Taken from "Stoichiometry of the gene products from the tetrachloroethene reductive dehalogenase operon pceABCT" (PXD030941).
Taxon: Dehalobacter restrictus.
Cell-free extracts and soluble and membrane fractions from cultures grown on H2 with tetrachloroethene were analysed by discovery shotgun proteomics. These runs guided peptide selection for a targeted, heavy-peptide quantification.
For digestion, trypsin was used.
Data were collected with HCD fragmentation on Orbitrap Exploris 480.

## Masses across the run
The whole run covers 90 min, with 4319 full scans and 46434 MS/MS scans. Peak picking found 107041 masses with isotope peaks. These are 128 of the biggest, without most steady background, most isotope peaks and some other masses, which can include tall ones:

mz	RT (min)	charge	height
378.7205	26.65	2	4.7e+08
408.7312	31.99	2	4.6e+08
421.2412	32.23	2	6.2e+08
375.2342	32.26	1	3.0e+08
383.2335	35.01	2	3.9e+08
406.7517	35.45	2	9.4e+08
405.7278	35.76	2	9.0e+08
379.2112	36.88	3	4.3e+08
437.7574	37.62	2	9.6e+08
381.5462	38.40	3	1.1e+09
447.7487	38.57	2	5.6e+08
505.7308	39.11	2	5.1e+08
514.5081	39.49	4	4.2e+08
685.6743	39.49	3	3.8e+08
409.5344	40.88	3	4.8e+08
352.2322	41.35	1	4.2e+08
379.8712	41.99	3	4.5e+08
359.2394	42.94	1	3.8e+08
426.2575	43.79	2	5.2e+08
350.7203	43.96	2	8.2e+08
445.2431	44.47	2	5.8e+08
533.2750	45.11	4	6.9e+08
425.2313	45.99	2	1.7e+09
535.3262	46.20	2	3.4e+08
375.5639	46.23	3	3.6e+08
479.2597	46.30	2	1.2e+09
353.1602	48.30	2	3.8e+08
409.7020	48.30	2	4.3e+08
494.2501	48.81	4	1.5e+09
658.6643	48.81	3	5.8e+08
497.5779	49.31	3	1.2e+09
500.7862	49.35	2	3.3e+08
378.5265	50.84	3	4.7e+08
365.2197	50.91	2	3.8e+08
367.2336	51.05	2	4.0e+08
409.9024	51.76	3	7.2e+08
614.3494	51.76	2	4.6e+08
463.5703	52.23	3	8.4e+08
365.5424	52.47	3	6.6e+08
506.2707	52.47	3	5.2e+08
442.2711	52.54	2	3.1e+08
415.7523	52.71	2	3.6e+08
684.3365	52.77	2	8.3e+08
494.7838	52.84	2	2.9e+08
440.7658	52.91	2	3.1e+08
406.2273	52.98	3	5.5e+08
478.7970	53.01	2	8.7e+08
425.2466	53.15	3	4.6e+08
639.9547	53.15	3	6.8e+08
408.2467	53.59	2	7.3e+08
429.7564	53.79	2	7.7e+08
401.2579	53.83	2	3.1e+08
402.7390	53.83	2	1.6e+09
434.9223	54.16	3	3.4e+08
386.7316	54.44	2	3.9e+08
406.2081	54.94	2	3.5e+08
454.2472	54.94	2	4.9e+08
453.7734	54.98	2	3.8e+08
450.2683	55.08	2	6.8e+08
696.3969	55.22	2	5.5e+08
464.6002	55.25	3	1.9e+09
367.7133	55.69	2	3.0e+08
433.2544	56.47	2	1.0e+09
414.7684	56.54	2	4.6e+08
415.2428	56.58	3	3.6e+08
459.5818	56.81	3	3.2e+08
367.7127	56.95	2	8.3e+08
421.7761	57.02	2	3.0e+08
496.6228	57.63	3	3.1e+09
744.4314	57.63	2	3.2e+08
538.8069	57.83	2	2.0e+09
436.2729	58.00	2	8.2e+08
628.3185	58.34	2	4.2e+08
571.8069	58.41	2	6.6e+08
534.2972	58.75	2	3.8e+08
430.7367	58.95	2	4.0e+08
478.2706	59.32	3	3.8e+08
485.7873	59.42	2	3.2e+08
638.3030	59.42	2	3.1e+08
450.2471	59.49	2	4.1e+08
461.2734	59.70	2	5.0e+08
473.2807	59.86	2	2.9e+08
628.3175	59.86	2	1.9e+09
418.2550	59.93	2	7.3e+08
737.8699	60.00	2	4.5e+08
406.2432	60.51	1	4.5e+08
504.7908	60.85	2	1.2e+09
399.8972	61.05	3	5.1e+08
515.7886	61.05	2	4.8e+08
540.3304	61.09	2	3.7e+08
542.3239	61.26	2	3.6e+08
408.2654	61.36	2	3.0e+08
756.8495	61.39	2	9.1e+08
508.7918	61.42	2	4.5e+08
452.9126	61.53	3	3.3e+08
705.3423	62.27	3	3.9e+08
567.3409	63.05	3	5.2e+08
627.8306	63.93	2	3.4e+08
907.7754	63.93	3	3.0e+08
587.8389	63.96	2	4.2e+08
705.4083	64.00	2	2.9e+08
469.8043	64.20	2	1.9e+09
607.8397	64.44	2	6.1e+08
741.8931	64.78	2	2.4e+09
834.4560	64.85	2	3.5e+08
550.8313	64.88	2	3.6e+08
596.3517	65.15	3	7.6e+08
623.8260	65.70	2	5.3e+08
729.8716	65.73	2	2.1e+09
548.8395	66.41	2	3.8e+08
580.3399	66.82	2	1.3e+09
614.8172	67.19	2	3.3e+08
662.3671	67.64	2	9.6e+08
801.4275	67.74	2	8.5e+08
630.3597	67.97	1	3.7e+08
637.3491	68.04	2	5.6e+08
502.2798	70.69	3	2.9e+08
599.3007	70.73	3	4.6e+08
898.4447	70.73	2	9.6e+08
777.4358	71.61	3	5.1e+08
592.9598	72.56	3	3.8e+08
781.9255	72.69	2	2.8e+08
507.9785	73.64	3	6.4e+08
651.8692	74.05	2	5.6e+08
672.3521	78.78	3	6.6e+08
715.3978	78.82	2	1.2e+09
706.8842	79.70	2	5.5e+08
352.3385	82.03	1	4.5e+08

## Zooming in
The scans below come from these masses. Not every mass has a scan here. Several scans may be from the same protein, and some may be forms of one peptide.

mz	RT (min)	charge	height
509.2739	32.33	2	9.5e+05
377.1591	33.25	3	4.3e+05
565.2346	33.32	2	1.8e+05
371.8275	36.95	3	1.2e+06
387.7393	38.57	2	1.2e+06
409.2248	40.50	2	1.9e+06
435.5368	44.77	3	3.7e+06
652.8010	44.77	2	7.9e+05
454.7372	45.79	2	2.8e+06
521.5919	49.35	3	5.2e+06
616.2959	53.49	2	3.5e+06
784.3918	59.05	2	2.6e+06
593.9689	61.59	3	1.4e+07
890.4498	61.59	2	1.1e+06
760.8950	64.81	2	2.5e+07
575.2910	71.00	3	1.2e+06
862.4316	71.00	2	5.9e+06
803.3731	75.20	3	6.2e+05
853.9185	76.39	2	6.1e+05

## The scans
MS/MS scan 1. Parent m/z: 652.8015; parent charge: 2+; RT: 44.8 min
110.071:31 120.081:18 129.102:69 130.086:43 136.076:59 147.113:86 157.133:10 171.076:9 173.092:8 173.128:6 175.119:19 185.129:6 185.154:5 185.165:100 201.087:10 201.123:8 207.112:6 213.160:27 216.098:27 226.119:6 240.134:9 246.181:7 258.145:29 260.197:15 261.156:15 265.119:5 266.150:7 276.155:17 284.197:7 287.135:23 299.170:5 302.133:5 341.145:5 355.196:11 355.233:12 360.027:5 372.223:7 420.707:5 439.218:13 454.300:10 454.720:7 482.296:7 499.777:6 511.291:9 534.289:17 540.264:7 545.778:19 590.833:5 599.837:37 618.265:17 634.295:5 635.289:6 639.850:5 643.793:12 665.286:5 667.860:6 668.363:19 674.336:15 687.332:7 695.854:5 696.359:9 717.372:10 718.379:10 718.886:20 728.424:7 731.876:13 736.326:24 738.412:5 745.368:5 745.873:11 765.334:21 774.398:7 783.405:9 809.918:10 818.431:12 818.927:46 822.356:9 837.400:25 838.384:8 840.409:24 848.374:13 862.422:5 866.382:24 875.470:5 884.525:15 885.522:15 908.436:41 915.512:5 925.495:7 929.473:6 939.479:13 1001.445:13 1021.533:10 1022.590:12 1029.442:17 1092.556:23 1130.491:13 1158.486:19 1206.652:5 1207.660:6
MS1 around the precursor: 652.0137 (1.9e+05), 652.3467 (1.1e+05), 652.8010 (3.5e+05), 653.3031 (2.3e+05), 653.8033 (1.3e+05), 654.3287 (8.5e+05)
Peaks accounted for: y(1) +K = 147.113, y(2) +E = 276.155, y(3) +Y = 439.218, y(4) +T = 540.264, y(5) +F = 687.332, b(5) = 618.265, b(6) +F = 765.334, b(7) +T = 866.382, b(8) +Y = 1029.442, b(9) +E = 1158.486, y(1)-H2O = 129.102, y(1)-NH3 = 130.086, y(2)-H2O = 258.145, b(7)-H2O = 848.374, a(7) = 838.384, a(8) = 1001.445, a(9) = 1130.491, p-H2O++ = 643.793, int. DSV = 302.133, F immonium = 120.081, Y immonium = 136.076
Interpretation: C[Carbamidomethyl]RDSVFTYEK [secure, 99%]

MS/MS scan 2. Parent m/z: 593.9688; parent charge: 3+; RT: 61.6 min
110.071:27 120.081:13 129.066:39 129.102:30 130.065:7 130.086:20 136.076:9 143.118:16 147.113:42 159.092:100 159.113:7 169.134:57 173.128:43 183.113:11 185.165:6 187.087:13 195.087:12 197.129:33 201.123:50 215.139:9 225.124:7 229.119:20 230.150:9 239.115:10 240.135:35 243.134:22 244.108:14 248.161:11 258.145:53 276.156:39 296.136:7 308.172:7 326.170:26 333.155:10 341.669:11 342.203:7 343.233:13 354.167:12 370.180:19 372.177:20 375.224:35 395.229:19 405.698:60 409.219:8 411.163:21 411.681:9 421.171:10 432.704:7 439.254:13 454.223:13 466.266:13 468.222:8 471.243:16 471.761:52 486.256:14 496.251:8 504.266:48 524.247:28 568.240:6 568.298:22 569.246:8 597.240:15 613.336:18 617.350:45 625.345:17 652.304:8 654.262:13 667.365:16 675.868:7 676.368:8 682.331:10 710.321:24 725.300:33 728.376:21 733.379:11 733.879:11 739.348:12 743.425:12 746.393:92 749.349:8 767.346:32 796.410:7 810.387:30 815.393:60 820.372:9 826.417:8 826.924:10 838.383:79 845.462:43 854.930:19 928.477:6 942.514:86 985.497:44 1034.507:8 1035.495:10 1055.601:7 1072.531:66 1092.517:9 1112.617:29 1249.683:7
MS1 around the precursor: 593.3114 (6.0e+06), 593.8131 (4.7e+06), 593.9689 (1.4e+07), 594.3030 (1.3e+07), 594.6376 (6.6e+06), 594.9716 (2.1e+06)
Peaks accounted for: y(1) +K = 147.113, y(2) +E = 276.156, y(3) +V = 375.224, y(4) +E = 504.266, y(5) +I = 617.350, y(6) +E = 746.393, y(7) +V = 845.462, y(8) +P = 942.514, y(8)++ = 471.761, y(9) +L = 1055.601, y(10) +G = 1112.617, y(11) +H = 1249.683, y(11)++ = 625.345, y(12)++ +T = 675.868, y(13)++ +D = 733.379, y(14)++ +W = 826.417, y(15)++ +G = 854.930, b(2) +AG = 129.066, b(7) = 725.300, b(8) +L = 838.383, b(9)++ +P = 468.222, b(10) +V = 1034.507, y(1)-H2O = 129.102, y(1)-NH3 = 130.086, y(2)-H2O = 258.145, y(4)-H2O = 486.256, y(6)-H2O = 728.376, b(8)-H2O = 820.372, a(8) = 810.387, int. PV-CO = 169.134, int. HG = 195.087, int. PV = 197.129, int. EI-CO = 215.139, int. EI-H2O = 225.124, int. VE = 229.119, int. TH = 239.115, int. EI = 243.134, int. GW = 244.108, int. THG = 296.136, int. HGL = 308.172, int. PVE = 326.170, int. VEI = 342.203, int. EIE-H2O = 354.167, int. EIE = 372.177, int. THGL = 409.219, int. DTHG = 411.163, int. LPVE = 439.254, int. VEIE = 471.243, int. PVEIE = 568.298, int. PVEIEV = 667.365, H immonium = 110.071, W immonium = 159.092, y(12)++ iso1 = 676.368, y(13)++ iso1 = 733.879, y(14)++ iso1 = 826.924
Interpretation: AGWDTHGLPVEIEVEK [secure, 99%]
Likely co-fragmented peptide: ISGISDFAFTK, 2+, precursor 593.31. Ions: b(2) = 201.123, y(2) = 248.161, y(3) = 395.229, y(4) = 466.266, y(5) = 613.336, y(7) = 815.393, y(8) = 928.477, y(9) = 985.497, y(10) = 1072.531

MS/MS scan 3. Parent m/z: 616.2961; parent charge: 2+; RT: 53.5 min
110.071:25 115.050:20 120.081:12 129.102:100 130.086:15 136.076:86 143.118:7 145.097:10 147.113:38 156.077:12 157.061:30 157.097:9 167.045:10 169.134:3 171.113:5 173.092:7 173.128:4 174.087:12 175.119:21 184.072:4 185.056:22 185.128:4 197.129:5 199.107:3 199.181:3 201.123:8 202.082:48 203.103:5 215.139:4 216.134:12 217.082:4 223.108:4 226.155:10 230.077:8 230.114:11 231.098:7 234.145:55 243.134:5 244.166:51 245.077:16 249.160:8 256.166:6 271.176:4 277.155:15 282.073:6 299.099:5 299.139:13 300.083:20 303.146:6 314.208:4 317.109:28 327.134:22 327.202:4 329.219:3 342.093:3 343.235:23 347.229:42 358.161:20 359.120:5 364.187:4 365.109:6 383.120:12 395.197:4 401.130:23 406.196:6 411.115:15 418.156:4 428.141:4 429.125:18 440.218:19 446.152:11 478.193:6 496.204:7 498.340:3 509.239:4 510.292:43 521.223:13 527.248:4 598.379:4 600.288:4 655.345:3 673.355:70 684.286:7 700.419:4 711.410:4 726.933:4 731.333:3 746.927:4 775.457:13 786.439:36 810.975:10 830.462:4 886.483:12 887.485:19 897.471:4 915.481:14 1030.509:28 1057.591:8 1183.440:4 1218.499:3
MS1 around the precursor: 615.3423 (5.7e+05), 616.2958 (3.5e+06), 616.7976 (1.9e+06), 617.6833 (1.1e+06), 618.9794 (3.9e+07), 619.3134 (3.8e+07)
Peaks accounted for: y(1) +K = 147.113, y(2) +S = 234.145, y(3) +L = 347.229, y(4) +Y = 510.292, y(5) +Y = 673.355, y(6) +I = 786.439, y(7) +E = 915.481, y(8) +D = 1030.509, b(2) +SN = 202.082, b(3) +D = 317.109, b(4) +E = 446.152, y(1)-H2O = 129.102, y(1)-NH3 = 130.086, y(2)-H2O = 216.134, y(3)-H2O = 329.219, y(5)-H2O = 655.345, y(7)-H2O = 897.471, b(2)-H2O = 184.072, b(2)-NH3 = 185.056, b(3)-H2O = 299.099, b(3)-NH3 = 300.083, b(4)-H2O = 428.141, b(4)-NH3 = 429.125, a(2) = 174.087, a(4) = 418.156, int. LS-CO = 173.128, int. LS = 201.123, int. EI-CO = 215.139, int. DE-CO = 217.082, int. ND = 230.077, int. EI = 243.134, int. DE = 245.077, int. IY-CO = 249.160, int. IY = 277.155, int. YY-CO = 299.139, int. YY = 327.134, int. DEI = 358.161, int. NDE = 359.120, int. YLS = 364.187, int. EIY = 406.196, int. IYY = 440.218, int. DEIY = 521.223, int. YYLS = 527.248, Y immonium = 136.076
Interpretation: SNDEIYYLSK [secure, 99%]

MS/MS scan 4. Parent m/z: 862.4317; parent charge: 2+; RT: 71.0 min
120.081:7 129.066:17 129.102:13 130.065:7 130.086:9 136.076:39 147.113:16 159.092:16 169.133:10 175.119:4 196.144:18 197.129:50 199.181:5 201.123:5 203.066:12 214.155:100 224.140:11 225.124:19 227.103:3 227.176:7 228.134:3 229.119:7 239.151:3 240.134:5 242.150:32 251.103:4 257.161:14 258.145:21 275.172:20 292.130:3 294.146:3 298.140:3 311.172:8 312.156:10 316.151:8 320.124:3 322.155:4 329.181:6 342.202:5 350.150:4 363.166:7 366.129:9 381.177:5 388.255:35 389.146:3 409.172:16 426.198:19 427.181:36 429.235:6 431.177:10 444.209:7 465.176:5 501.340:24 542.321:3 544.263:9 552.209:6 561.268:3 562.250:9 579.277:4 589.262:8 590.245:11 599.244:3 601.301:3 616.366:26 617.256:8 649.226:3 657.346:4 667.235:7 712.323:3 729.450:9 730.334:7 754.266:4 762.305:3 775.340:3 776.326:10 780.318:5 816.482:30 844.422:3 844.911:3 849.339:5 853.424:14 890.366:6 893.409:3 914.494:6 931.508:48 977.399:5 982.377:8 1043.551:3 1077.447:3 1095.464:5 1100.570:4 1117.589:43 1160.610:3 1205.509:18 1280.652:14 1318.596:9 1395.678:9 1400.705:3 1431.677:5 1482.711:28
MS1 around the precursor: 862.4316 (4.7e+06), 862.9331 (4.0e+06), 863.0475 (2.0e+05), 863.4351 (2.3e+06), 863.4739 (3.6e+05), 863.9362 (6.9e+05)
Peaks accounted for: y(1) +K = 147.113, y(2) +Q = 275.172, y(3) +L = 388.255, y(4) +I = 501.340, y(5) +D = 616.366, y(6) +I = 729.450, y(7) +S = 816.482, y(8) +D = 931.508, y(9) +W = 1117.589, y(10) +Y = 1280.652, y(11) +D = 1395.678, y(12) +S = 1482.711, b(2) +QI = 242.150, b(3) +S = 329.181, b(4) +D = 444.209, y(1)-H2O = 129.102, y(1)-NH3 = 130.086, y(2)-H2O = 257.161, y(2)-NH3 = 258.145, y(9)-NH3 = 1100.570, b(2)-H2O = 224.140, b(2)-NH3 = 225.124, b(3)-H2O = 311.172, b(3)-NH3 = 312.156, b(4)-H2O = 426.198, b(4)-NH3 = 427.181, b(5)-H2O = 589.262, b(5)-NH3 = 590.245, b(6)-H2O = 775.340, b(6)-NH3 = 776.326, b(7)-H2O = 890.366, b(8)-H2O = 977.399, b(10)-H2O = 1205.509, b(11)-H2O = 1318.596, b(12)-H2O = 1431.677, a(2) = 214.155, p-H2O++ = 853.424, int. IL-CO = 199.181, int. IS = 201.123, int. SD = 203.066, int. IL = 227.176, int. ID = 229.119, int. ISD-H2O = 298.140, int. ISD = 316.151, int. YW-CO = 322.155, int. IDI = 342.202, int. YW = 350.150, int. SDY = 366.129, int. WDS = 389.146, int. SIDI = 429.235, int. DSID = 431.177, int. DYW = 465.176, int. SDYW = 552.209, Y immonium = 136.076, W immonium = 159.092
Interpretation: QISDYWDSIDILQK [secure, 99%]

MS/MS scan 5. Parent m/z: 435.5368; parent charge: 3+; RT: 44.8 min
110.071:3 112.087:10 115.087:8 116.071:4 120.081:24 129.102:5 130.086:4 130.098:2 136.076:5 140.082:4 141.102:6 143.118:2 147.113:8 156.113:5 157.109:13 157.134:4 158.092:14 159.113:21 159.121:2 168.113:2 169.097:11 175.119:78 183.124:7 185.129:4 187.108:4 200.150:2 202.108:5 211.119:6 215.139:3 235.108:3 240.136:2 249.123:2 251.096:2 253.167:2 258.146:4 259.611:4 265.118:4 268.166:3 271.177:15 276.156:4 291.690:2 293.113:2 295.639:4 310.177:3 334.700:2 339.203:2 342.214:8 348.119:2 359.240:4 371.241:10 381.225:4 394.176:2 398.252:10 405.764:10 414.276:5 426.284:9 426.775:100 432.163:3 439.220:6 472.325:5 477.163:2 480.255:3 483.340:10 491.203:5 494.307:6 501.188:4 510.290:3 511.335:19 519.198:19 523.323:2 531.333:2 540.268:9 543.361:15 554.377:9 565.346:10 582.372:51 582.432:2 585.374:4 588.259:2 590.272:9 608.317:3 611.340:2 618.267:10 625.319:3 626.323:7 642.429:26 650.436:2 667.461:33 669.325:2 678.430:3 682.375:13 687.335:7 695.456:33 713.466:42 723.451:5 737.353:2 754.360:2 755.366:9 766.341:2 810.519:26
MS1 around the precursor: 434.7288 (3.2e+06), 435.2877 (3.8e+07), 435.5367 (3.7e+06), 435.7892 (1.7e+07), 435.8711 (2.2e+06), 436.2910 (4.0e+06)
Same neutral mass as scan 1, at another charge and at about the same time. Recurring here: scan 1's b(5), y(1), y(2), y(3), y(4) and y(5).
Peaks accounted for: y(1) +K = 147.113, y(2) +E = 276.156, y(3) +Y = 439.220, y(4) +T = 540.268, y(5) +F = 687.335, b(3) +C[Carbamidomethyl]RD = 432.163, b(4) +S = 519.198, b(5) +V = 618.267, y(1)-H2O = 129.102, y(1)-NH3 = 130.086, y(2)-H2O = 258.146, y(5)-H2O = 669.325, b(4)-H2O = 501.188, b(4)-H2O++ = 251.096, a(4) = 491.203, a(5) = 590.272, R-NH3 immonium = 112.087, F immonium = 120.081, Y immonium = 136.076
Interpretation: C[Carbamidomethyl]RDSVFTYEK [probable, 90%]
Likely co-fragmented peptide: RAVAIALR, 2+, precursor 435.29. Ions: y(1) = 175.119, y(3) = 359.240, b(4) = 398.252, y(4) = 472.325, b(5) = 511.335, y(5) = 543.361, b(6) = 582.372, y(6) = 642.429, b(7) = 695.456, y(7) = 713.466

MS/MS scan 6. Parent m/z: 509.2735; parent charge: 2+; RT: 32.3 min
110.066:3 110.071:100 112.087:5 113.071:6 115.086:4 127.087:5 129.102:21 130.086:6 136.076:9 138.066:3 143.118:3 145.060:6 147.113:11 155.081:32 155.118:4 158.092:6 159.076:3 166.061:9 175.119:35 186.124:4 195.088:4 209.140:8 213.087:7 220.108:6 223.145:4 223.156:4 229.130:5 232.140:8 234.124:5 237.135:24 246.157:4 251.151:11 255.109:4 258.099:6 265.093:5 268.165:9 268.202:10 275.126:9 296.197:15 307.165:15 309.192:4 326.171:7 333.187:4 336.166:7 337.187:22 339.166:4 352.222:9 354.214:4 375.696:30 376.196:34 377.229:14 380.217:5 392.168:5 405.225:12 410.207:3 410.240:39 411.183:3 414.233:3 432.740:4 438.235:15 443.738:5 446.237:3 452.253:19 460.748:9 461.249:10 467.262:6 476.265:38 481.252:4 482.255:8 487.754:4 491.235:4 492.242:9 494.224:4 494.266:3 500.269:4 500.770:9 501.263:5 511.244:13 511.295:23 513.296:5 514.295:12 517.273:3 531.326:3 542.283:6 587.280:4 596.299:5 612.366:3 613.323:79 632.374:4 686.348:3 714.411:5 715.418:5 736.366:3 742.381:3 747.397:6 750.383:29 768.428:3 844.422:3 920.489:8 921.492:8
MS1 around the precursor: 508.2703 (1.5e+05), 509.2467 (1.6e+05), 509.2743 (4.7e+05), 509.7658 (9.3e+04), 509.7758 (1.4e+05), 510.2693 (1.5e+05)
Peaks accounted for: y(1) +R = 175.119, y(2) +A = 246.157, y(4) +VM = 476.265, y(5) +H = 613.323, y(5)++ = 307.165, y(6) +H = 750.383, y(6)++ = 375.696, y(8) +GI = 920.489, y(8)++ = 460.748, b(2) +PG = 155.081, b(3) +I = 268.165, b(4) +H = 405.225, b(5) +H = 542.283, y(1)-NH3 = 158.092, y(2)-NH3 = 229.130, y(5)-NH3 = 596.299, a(2) = 127.087, a(4) = 377.229, p-H2O++ = 500.269, int. HV-CO = 209.140, int. IH-CO = 223.156, int. HV = 237.135, int. IH = 251.151, int. HH = 275.126, H immonium = 110.071, R-NH3 immonium = 112.087, y(8)++ iso1 = 461.249, y(8) iso1 = 921.492
Interpretation: PGIHHVMAR [secure, 99%]

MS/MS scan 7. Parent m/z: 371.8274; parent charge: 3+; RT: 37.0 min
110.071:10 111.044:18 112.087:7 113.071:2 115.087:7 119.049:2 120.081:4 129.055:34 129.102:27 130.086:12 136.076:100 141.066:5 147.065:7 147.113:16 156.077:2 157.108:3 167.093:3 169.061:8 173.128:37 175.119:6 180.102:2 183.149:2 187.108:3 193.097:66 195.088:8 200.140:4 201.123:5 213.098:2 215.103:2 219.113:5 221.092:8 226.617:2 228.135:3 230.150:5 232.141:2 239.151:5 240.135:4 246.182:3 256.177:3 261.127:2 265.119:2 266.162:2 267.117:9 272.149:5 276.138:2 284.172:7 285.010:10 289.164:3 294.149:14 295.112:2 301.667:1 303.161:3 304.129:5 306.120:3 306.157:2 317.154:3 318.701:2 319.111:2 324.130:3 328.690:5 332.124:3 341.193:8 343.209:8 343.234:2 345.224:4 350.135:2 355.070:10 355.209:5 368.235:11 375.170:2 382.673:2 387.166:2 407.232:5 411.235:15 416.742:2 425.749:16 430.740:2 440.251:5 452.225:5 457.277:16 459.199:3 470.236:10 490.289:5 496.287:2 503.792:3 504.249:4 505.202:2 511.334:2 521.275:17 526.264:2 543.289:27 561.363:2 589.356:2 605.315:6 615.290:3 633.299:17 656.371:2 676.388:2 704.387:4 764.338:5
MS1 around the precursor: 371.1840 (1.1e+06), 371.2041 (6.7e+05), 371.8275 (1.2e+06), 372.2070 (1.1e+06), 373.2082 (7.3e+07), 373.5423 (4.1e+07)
Peaks accounted for: y(1) +K = 147.113, y(2) +H = 284.172, y(3) +G = 341.193, y(4) +E = 470.236, y(5) +Y = 633.299, y(5)++ = 317.154, y(6) +M = 764.338, y(6)++ = 382.673, b(3) +EGY = 350.135, y(1)-H2O = 129.102, y(1)-NH3 = 130.086, y(2)-H2O = 266.162, y(4)-H2O = 452.225, y(4)-H2O++ = 226.617, y(5)-H2O = 615.290, b(2)-H2O = 169.061, b(3)-H2O = 332.124, int. EGH-H2O = 306.120, int. EGH = 324.130, H immonium = 110.071, Y immonium = 136.076
Interpretation: EGYMYEGHK [secure, 99%]

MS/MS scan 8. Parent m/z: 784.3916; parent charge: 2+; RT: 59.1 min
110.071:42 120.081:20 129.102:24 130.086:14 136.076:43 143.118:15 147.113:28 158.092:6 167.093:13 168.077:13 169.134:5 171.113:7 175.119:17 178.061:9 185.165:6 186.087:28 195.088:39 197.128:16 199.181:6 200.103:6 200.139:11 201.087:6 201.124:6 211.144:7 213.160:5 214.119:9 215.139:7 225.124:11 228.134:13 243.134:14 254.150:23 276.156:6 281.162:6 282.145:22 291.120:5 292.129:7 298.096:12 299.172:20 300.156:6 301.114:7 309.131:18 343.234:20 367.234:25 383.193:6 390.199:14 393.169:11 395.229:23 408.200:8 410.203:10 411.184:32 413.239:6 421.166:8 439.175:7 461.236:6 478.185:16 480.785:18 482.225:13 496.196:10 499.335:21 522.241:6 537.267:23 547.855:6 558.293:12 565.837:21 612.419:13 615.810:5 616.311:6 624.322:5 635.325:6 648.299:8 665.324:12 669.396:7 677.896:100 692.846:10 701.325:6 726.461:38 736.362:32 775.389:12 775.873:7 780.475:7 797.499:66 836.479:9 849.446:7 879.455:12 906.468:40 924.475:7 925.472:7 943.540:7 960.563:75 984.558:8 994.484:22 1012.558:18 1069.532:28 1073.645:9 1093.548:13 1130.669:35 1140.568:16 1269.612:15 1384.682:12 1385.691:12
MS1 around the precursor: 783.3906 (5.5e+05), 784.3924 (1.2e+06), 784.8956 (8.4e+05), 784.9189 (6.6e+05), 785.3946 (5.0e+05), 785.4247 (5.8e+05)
Peaks accounted for: y(1) +K = 147.113, y(2) +E = 276.156, y(3) +N = 390.199, y(4) +F = 537.267, y(5) +Q = 665.324, y(6) +A = 736.362, y(7) +I = 849.446, y(8) +G = 906.468, y(9) +Y = 1069.532, y(10) +A = 1140.568, y(11) +E = 1269.612, b(2) +QG = 186.087, b(3) +I = 299.172, y(1)-H2O = 129.102, y(1)-NH3 = 130.086, y(5)-NH3 = 648.299, b(2)-H2O = 168.077, b(3)-H2O = 281.162, b(3)-NH3 = 282.145, b(4)-H2O = 410.203, b(4)-NH3 = 411.184, b(5)-NH3 = 482.225, b(7)-H2O = 701.325, a(2) = 158.092, p-H2O++ = 775.389, p-NH3++ = 775.873, int. AYG = 292.129, int. GIE = 300.156, F immonium = 120.081, Y immonium = 136.076
Interpretation: QGIEAYGIAQFNEK [secure, 99%]
Likely co-fragmented peptide: GHNVNIIDTPGHVDFTVEVER, 3+, precursor 783.39. Ions: y(1) = 175.119, b(2) = 195.088, b(3) = 309.131, b(4) = 408.200, b(5) = 522.241, b(6) = 635.325, y(7) = 879.455, y(8) = 994.484, y(9) = 1093.548, y(12) = 1384.682

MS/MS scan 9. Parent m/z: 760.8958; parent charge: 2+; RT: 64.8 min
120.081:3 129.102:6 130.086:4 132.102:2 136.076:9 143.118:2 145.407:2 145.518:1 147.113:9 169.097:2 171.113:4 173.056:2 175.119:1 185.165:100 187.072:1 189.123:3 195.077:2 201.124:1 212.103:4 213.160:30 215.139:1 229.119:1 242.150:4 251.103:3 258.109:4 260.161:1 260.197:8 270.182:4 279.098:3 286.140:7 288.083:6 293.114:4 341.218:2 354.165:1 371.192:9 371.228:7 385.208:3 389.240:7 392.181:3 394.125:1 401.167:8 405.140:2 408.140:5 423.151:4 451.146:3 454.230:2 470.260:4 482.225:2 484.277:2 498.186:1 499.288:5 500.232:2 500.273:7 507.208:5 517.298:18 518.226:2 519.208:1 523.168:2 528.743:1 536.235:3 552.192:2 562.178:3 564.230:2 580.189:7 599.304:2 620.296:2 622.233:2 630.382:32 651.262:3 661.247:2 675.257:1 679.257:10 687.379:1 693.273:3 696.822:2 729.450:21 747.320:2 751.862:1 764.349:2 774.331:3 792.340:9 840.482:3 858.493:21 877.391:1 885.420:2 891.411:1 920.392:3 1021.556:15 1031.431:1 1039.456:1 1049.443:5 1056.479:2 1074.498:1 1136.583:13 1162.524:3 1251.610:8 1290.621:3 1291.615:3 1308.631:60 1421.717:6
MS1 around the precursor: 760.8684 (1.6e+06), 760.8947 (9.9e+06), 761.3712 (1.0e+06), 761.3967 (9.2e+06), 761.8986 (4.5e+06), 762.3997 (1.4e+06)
Peaks accounted for: y(1) +K = 147.113, y(2) +L = 260.197, y(3) +E = 389.240, y(4) +Q = 517.298, y(5) +L = 630.382, y(6) +V = 729.450, y(7) +E = 858.493, y(8) +Y = 1021.556, y(9) +D = 1136.583, y(10) +D = 1251.610, y(11) +G = 1308.631, y(12) +L = 1421.717, b(2) +VL = 213.160, b(3) +G = 270.182, b(4) +D = 385.208, b(5) +D = 500.232, b(7) +YE = 792.340, b(8) +V = 891.411, y(1)-H2O = 129.102, y(1)-NH3 = 130.086, y(3)-H2O = 371.228, y(4)-H2O = 499.288, y(4)-NH3 = 500.273, y(7)-H2O = 840.482, y(11)-H2O = 1290.621, y(11)-NH3 = 1291.615, b(5)-H2O = 482.225, b(7)-H2O = 774.331, a(2) = 185.165, a(7) = 764.349, int. LG-CO = 143.118, int. LG = 171.113, int. GD = 173.056, int. EV-CO = 201.124, int. EV = 229.119, int. LQ = 242.150, int. DY-CO = 251.103, int. QE = 258.109, int. DY = 279.098, int. LGD = 286.140, int. GDD = 288.083, int. YE = 293.114, int. VLQ = 341.218, int. LQE = 371.192, int. YEV = 392.181, int. DDY = 394.125, int. LGDD = 401.167, int. DYE = 408.140, int. GDDY = 451.146, int. EVLQ = 470.260, int. LQEL = 484.277, int. DYEV = 507.208, int. DDYE = 523.168, Y immonium = 136.076
Interpretation: VLGDDYEVLQELK [secure, 99%]

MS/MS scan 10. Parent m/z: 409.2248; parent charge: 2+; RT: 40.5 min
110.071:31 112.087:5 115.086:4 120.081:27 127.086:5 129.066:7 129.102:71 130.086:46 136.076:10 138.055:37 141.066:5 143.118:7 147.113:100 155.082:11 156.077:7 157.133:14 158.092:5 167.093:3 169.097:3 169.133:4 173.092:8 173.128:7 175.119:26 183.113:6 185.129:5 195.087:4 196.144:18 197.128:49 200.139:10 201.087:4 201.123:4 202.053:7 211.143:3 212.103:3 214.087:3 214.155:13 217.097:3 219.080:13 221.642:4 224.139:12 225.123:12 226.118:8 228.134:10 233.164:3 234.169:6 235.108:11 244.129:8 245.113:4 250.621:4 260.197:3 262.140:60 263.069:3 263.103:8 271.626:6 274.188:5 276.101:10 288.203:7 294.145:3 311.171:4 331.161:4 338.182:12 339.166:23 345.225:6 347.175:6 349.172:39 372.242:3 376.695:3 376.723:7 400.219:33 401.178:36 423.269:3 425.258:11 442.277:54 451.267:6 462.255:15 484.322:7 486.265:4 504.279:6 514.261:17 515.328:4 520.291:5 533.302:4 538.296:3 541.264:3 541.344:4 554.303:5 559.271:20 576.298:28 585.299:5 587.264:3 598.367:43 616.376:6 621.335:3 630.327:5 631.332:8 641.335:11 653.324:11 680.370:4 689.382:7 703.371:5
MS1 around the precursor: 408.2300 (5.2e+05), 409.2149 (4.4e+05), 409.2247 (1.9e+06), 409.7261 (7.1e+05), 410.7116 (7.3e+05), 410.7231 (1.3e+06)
Peaks accounted for: y(1) +K = 147.113, y(2) +D = 262.140, y(3) +S = 349.172, y(4) +L = 462.255, y(5) +N = 576.298, y(6) +L = 689.382, y(1)-H2O = 129.102, y(1)-NH3 = 130.086, y(2)-H2O = 244.129, y(2)-NH3 = 245.113, y(3)-H2O = 331.161, y(5)-NH3 = 559.271, b(2)-H2O = 224.139, b(2)-NH3 = 225.123, b(3)-H2O = 338.182, b(3)-NH3 = 339.166, b(4)-H2O = 451.267, b(5)-H2O = 538.296, b(6)-H2O = 653.324, a(2) = 214.155, p-H2O++ = 400.219
Interpretation: QLNLSDK [secure, 98%]

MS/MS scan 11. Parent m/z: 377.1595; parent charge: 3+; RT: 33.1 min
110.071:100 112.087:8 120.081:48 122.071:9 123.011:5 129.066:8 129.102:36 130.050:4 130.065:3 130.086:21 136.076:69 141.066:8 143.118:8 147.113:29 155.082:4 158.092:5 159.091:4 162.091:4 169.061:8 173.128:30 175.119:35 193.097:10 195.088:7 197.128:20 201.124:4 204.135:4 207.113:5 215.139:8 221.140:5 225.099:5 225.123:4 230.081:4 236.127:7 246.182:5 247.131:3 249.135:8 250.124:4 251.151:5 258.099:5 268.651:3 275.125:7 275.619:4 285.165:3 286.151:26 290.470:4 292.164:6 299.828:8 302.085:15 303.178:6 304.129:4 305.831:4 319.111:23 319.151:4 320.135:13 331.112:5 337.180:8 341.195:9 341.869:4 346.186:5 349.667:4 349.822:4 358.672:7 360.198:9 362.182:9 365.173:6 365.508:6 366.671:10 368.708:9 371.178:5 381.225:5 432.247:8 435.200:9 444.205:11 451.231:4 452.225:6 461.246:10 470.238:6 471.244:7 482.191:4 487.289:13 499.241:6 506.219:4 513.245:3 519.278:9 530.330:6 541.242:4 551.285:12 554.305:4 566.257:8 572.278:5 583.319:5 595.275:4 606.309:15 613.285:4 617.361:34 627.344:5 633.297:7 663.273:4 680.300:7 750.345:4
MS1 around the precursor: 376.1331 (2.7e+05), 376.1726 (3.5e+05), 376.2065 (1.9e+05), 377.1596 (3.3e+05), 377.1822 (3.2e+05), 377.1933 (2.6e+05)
Compared with scan 7, the neutral mass is about 16.00 Da heavier. Recurring here: that scan's y(1), y(3), y(4) and y(5).
Peaks accounted for: y(1) +K = 147.113, y(3) +GH = 341.195, y(4) +E = 470.238, y(5) +Y = 633.297, y(1)-H2O = 129.102, y(1)-NH3 = 130.086, y(4)-H2O = 452.225, b(2)-H2O = 169.061, H immonium = 110.071, Y immonium = 136.076
Interpretation: EGYM[Oxidation]YEGHK [probable, 95%]

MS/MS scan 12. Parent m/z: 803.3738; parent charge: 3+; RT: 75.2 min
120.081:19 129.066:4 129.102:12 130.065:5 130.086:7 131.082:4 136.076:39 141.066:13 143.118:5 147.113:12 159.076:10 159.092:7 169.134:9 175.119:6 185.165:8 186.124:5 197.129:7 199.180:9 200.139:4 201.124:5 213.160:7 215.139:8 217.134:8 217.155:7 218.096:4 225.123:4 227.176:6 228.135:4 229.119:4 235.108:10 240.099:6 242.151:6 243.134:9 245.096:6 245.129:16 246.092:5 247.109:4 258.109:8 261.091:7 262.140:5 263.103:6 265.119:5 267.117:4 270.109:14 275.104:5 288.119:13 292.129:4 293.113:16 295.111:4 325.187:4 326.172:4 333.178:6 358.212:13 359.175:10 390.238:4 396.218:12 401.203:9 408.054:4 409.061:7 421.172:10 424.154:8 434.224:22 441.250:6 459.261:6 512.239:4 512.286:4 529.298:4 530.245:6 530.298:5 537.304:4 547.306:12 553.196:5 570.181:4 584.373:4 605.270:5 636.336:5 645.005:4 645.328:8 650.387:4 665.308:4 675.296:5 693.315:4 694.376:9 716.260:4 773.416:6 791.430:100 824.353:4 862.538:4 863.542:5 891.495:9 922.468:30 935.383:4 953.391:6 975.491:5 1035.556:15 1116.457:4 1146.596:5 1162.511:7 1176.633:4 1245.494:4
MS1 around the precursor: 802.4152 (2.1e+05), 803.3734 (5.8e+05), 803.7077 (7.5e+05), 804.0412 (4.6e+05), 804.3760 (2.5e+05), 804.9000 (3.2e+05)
Peaks accounted for: y(1) +K = 147.113, y(2) +D = 262.140, y(3) +A = 333.178, y(4) +T = 434.224, y(5) +L = 547.306, y(6) +F = 694.376, y(7) +P = 791.430, y(7)++ = 396.218, y(8) +M = 922.468, y(9) +L = 1035.556, b(2) +GT = 159.076, b(3) +E = 288.119, b(4) +L = 401.203, b(5) +E = 530.245, b(6) +Y = 693.315, b(7) +M = 824.353, b(8) +E = 953.391, b(9) +Y = 1116.457, b(10) +E = 1245.494, y(1)-H2O = 129.102, y(1)-NH3 = 130.086, y(5)-H2O = 529.298, y(7)-H2O = 773.416, b(2)-H2O = 141.066, b(3)-H2O = 270.109, b(5)-H2O = 512.239, b(6)-H2O = 675.296, b(8)-H2O = 935.383, a(2) = 131.082, int. LT-H2O = 197.129, int. LT = 215.139, int. EL-H2O = 225.123, int. EQ-H2O = 240.099, int. QL = 242.151, int. EL = 243.134, int. LM = 245.129, int. EQ = 258.109, int. ME = 261.091, int. EY-CO = 265.119, int. YM-CO = 267.117, int. EY-H2O = 275.104, int. EY = 293.113, int. YM = 295.111, int. PFL = 358.212, int. YEQ = 421.172, int. EYM = 424.154, int. PFLT = 459.261, int. PFLTA = 530.298, int. EYME = 553.196, int. PFLTAD = 645.328, F immonium = 120.081, Y immonium = 136.076
Interpretation: GTELEYMEYEQLMPFLTADK [secure, 99%]

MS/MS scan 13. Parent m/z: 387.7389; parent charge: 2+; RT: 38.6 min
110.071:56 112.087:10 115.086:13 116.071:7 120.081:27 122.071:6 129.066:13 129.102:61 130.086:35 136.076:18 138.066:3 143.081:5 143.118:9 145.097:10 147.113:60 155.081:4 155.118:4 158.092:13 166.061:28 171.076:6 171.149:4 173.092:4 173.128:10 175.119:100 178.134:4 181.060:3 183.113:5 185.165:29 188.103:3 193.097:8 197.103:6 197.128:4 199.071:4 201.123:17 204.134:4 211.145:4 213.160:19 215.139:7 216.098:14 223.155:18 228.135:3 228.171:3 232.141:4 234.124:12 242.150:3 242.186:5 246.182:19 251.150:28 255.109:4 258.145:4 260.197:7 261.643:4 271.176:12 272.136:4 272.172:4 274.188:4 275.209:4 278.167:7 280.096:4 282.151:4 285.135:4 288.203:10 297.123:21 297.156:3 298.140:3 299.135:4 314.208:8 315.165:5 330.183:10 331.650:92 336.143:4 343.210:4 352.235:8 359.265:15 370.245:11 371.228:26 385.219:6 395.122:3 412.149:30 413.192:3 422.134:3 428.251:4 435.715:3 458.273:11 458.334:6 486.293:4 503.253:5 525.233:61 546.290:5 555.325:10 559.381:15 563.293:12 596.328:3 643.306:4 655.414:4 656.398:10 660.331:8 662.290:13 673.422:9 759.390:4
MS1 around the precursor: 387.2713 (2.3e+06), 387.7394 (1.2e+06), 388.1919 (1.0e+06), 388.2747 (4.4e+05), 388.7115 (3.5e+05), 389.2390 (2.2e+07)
Peaks accounted for: y(1) +K = 147.113, y(2) +V = 246.182, y(3) +I = 359.265, y(4) +V = 458.334, y(5) +T = 559.381, y(6) +N = 673.422, b(2) +TN = 216.098, y(1)-H2O = 129.102, y(1)-NH3 = 130.086, y(2)-H2O = 228.171, y(6)-H2O = 655.414, y(6)-NH3 = 656.398, b(2)-NH3 = 199.071, b(3)-H2O = 299.135, a(2) = 188.103
Interpretation: TNTVIVK [secure, 98%]

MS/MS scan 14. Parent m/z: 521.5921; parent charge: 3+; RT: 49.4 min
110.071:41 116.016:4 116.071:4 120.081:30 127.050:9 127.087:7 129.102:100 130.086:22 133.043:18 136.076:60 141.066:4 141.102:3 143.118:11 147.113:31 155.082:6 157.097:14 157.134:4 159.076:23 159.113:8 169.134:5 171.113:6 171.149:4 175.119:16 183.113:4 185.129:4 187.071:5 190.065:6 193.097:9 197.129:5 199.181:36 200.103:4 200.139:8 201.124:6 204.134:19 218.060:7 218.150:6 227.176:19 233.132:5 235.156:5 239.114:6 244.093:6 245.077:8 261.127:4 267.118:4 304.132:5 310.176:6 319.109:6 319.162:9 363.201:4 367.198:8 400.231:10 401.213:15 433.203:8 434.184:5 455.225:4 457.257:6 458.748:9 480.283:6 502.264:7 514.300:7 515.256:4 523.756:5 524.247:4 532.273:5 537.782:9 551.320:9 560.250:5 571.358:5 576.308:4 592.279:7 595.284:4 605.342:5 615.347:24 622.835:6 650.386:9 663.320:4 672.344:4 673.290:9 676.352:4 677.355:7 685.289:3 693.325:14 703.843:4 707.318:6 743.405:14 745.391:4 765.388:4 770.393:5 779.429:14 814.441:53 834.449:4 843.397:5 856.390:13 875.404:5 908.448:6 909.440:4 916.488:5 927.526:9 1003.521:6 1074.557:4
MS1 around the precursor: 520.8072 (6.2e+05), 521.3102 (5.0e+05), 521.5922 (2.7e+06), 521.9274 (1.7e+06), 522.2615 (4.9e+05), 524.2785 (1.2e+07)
Peaks accounted for: y(1) +K = 147.113, y(2) +Y = 310.176, y(3) +G = 367.198, y(4) +L = 480.283, y(5) +A = 551.320, y(6) +V = 650.386, y(7) +E = 779.429, y(8) +H = 916.488, y(8)++ = 458.748, y(9) +S = 1003.521, y(9)++ = 502.264, y(10) +A = 1074.557, y(10)++ = 537.782, y(12)++ +GL = 622.835, b(2) +C[Carbamidomethyl]G = 218.060, b(3) +T = 319.109, b(6) +GLA = 560.250, y(1)-H2O = 129.102, y(1)-NH3 = 130.086, a(1) = 133.043, a(2) = 190.065, H immonium = 110.071, Y immonium = 136.076
Interpretation: C[Carbamidomethyl]GTGLASHEVALGYK [secure, 99%]

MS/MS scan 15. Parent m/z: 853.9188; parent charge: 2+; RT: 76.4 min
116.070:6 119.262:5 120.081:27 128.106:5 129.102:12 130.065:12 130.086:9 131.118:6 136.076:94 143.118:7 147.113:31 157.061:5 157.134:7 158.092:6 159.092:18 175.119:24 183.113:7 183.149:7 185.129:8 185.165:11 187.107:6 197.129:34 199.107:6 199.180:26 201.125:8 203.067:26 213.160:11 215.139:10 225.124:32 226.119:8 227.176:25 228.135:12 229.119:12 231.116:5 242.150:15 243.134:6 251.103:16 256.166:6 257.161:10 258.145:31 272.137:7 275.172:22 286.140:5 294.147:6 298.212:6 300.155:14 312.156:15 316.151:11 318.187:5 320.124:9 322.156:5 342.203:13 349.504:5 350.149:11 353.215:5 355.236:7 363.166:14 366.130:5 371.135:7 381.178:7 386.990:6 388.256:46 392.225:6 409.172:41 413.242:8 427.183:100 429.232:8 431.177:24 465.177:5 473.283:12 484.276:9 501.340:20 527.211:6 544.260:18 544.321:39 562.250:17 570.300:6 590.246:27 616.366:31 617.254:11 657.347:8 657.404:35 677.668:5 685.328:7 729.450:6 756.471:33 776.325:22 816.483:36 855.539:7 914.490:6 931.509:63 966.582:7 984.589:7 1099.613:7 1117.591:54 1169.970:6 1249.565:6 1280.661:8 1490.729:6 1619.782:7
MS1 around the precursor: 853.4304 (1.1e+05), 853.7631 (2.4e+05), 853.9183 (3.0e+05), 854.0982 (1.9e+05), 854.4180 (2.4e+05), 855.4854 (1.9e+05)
Relative to scan 4, this peptide measures about 17.03 Da lighter. Shared peaks include that scan's y(3), y(4), y(5), y(6), y(7), y(8), y(9) and y(10). Moved by the same mass: that scan's b(2) to 225.124, b(3) to 312.156, b(4) to 427.183.
Peaks accounted for: y(1) +K = 147.113, y(2) +Q = 275.172, y(3) +L = 388.256, y(4) +I = 501.340, y(5) +D = 616.366, y(6) +I = 729.450, y(7) +S = 816.483, y(8) +D = 931.509, y(9) +W = 1117.591, y(10) +Y = 1280.661, b(2) +[Gln->pyro-Glu]-QI = 225.124, b(3) +S = 312.156, b(4) +D = 427.183, b(5) +Y = 590.246, b(6) +W = 776.325, y(1)-H2O = 129.102, y(1)-NH3 = 130.086, y(2)-H2O = 257.161, y(2)-NH3 = 258.145, y(8)-NH3 = 914.490, b(3)-H2O = 294.147, b(4)-H2O = 409.172, a(2) = 197.129, a(5) = 562.250, int. IS-H2O = 183.113, int. IL-CO = 199.180, int. IS = 201.125, int. SD = 203.067, int. IL = 227.176, int. ID = 229.119, int. LQ = 242.150, int. ISD = 316.151, int. YW-CO = 322.156, int. IDI = 342.203, int. YW = 350.149, int. ILQ = 355.236, int. SDY = 366.130, int. SIDI = 429.232, int. DSID = 431.177, int. DYW = 465.177, Y immonium = 136.076, W immonium = 159.092
Interpretation: [Gln->pyro-Glu]-QISDYWDSIDILQK [secure, 99%]

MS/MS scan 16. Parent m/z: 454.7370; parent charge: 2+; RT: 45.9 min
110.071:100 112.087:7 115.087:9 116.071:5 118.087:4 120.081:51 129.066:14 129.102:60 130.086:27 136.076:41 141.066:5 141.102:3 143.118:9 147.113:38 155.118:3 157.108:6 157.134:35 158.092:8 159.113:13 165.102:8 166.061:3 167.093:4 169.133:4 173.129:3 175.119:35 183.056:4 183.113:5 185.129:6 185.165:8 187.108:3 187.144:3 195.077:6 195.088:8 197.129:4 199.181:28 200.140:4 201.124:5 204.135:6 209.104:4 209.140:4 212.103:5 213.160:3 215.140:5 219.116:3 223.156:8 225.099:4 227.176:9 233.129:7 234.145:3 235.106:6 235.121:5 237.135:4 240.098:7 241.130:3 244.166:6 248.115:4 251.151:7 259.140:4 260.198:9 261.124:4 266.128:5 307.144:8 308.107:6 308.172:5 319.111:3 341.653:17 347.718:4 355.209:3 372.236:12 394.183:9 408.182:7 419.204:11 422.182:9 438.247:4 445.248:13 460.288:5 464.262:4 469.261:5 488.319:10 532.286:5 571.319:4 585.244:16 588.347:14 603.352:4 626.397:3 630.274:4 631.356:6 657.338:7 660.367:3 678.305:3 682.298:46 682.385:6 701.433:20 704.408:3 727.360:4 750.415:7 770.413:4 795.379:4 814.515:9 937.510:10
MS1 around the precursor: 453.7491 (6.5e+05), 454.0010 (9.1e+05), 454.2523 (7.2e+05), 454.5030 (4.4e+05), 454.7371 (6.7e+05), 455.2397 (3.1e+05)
Peaks accounted for: y(1) +R = 175.119, y(3) +C[Carbamidomethyl]S = 422.182, y(4) +Y = 585.244, y(5) +P = 682.298, y(5)++ = 341.653, y(6) +L = 795.379, b(2) +IL = 227.176, y(1)-H2O = 157.108, y(1)-NH3 = 158.092, a(2) = 199.181, R-NH3 immonium = 112.087, Y immonium = 136.076
Interpretation: ILPYC[Carbamidomethyl]SR [favoured, 75%] or something else [outside chance, 25%]
Likely co-fragmented peptide: RFDIVTR, 2+, precursor 453.76. Ions: b(3) = 419.204, y(4) = 488.319, b(4) = 532.286, b(5) = 631.356, y(6) = 750.415

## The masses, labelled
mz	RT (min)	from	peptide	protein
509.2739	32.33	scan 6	PGIHHVMAR	ileS
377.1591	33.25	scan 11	EGYM[Oxidation]YEGHK	ileS
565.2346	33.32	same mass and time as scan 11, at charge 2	EGYM[Oxidation]YEGHK	ileS
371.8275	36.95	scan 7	EGYMYEGHK	ileS
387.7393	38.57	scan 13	TNTVIVK	ileS
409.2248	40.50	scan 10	QLNLSDK	ileS
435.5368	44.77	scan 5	C[Carbamidomethyl]RDSVFTYEK	ileS
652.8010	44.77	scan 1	C[Carbamidomethyl]RDSVFTYEK	ileS
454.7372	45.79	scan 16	ILPYC[Carbamidomethyl]SR (uncertain)	ileS, if the peptide is right
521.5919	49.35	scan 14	C[Carbamidomethyl]GTGLASHEVALGYK	ileS
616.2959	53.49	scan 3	SNDEIYYLSK	ileS
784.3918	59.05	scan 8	QGIEAYGIAQFNEK	ileS
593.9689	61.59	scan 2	AGWDTHGLPVEIEVEK	ileS
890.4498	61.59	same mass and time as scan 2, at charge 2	AGWDTHGLPVEIEVEK	ileS
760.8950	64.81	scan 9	VLGDDYEVLQELK	ileS
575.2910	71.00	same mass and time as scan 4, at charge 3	QISDYWDSIDILQK	ileS
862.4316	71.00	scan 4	QISDYWDSIDILQK	ileS
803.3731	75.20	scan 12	GTELEYMEYEQLMPFLTADK	ileS
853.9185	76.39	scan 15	[Gln->pyro-Glu]-QISDYWDSIDILQK	ileS

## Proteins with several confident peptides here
- Scans 1, 2, 3, 4, 5, 6, 7, 8, 9, 10, 11, 12, 13, 14 and 15: 12 peptides of Isoleucine--tRNA ligase (ileS, A0A857DG91). These scans cover residues 18-31, 55-63, 84-130, 170-178, 186-200, 204-210, 249-258 and 264-296 of its 1033 residues. Scan 16 may belong here too.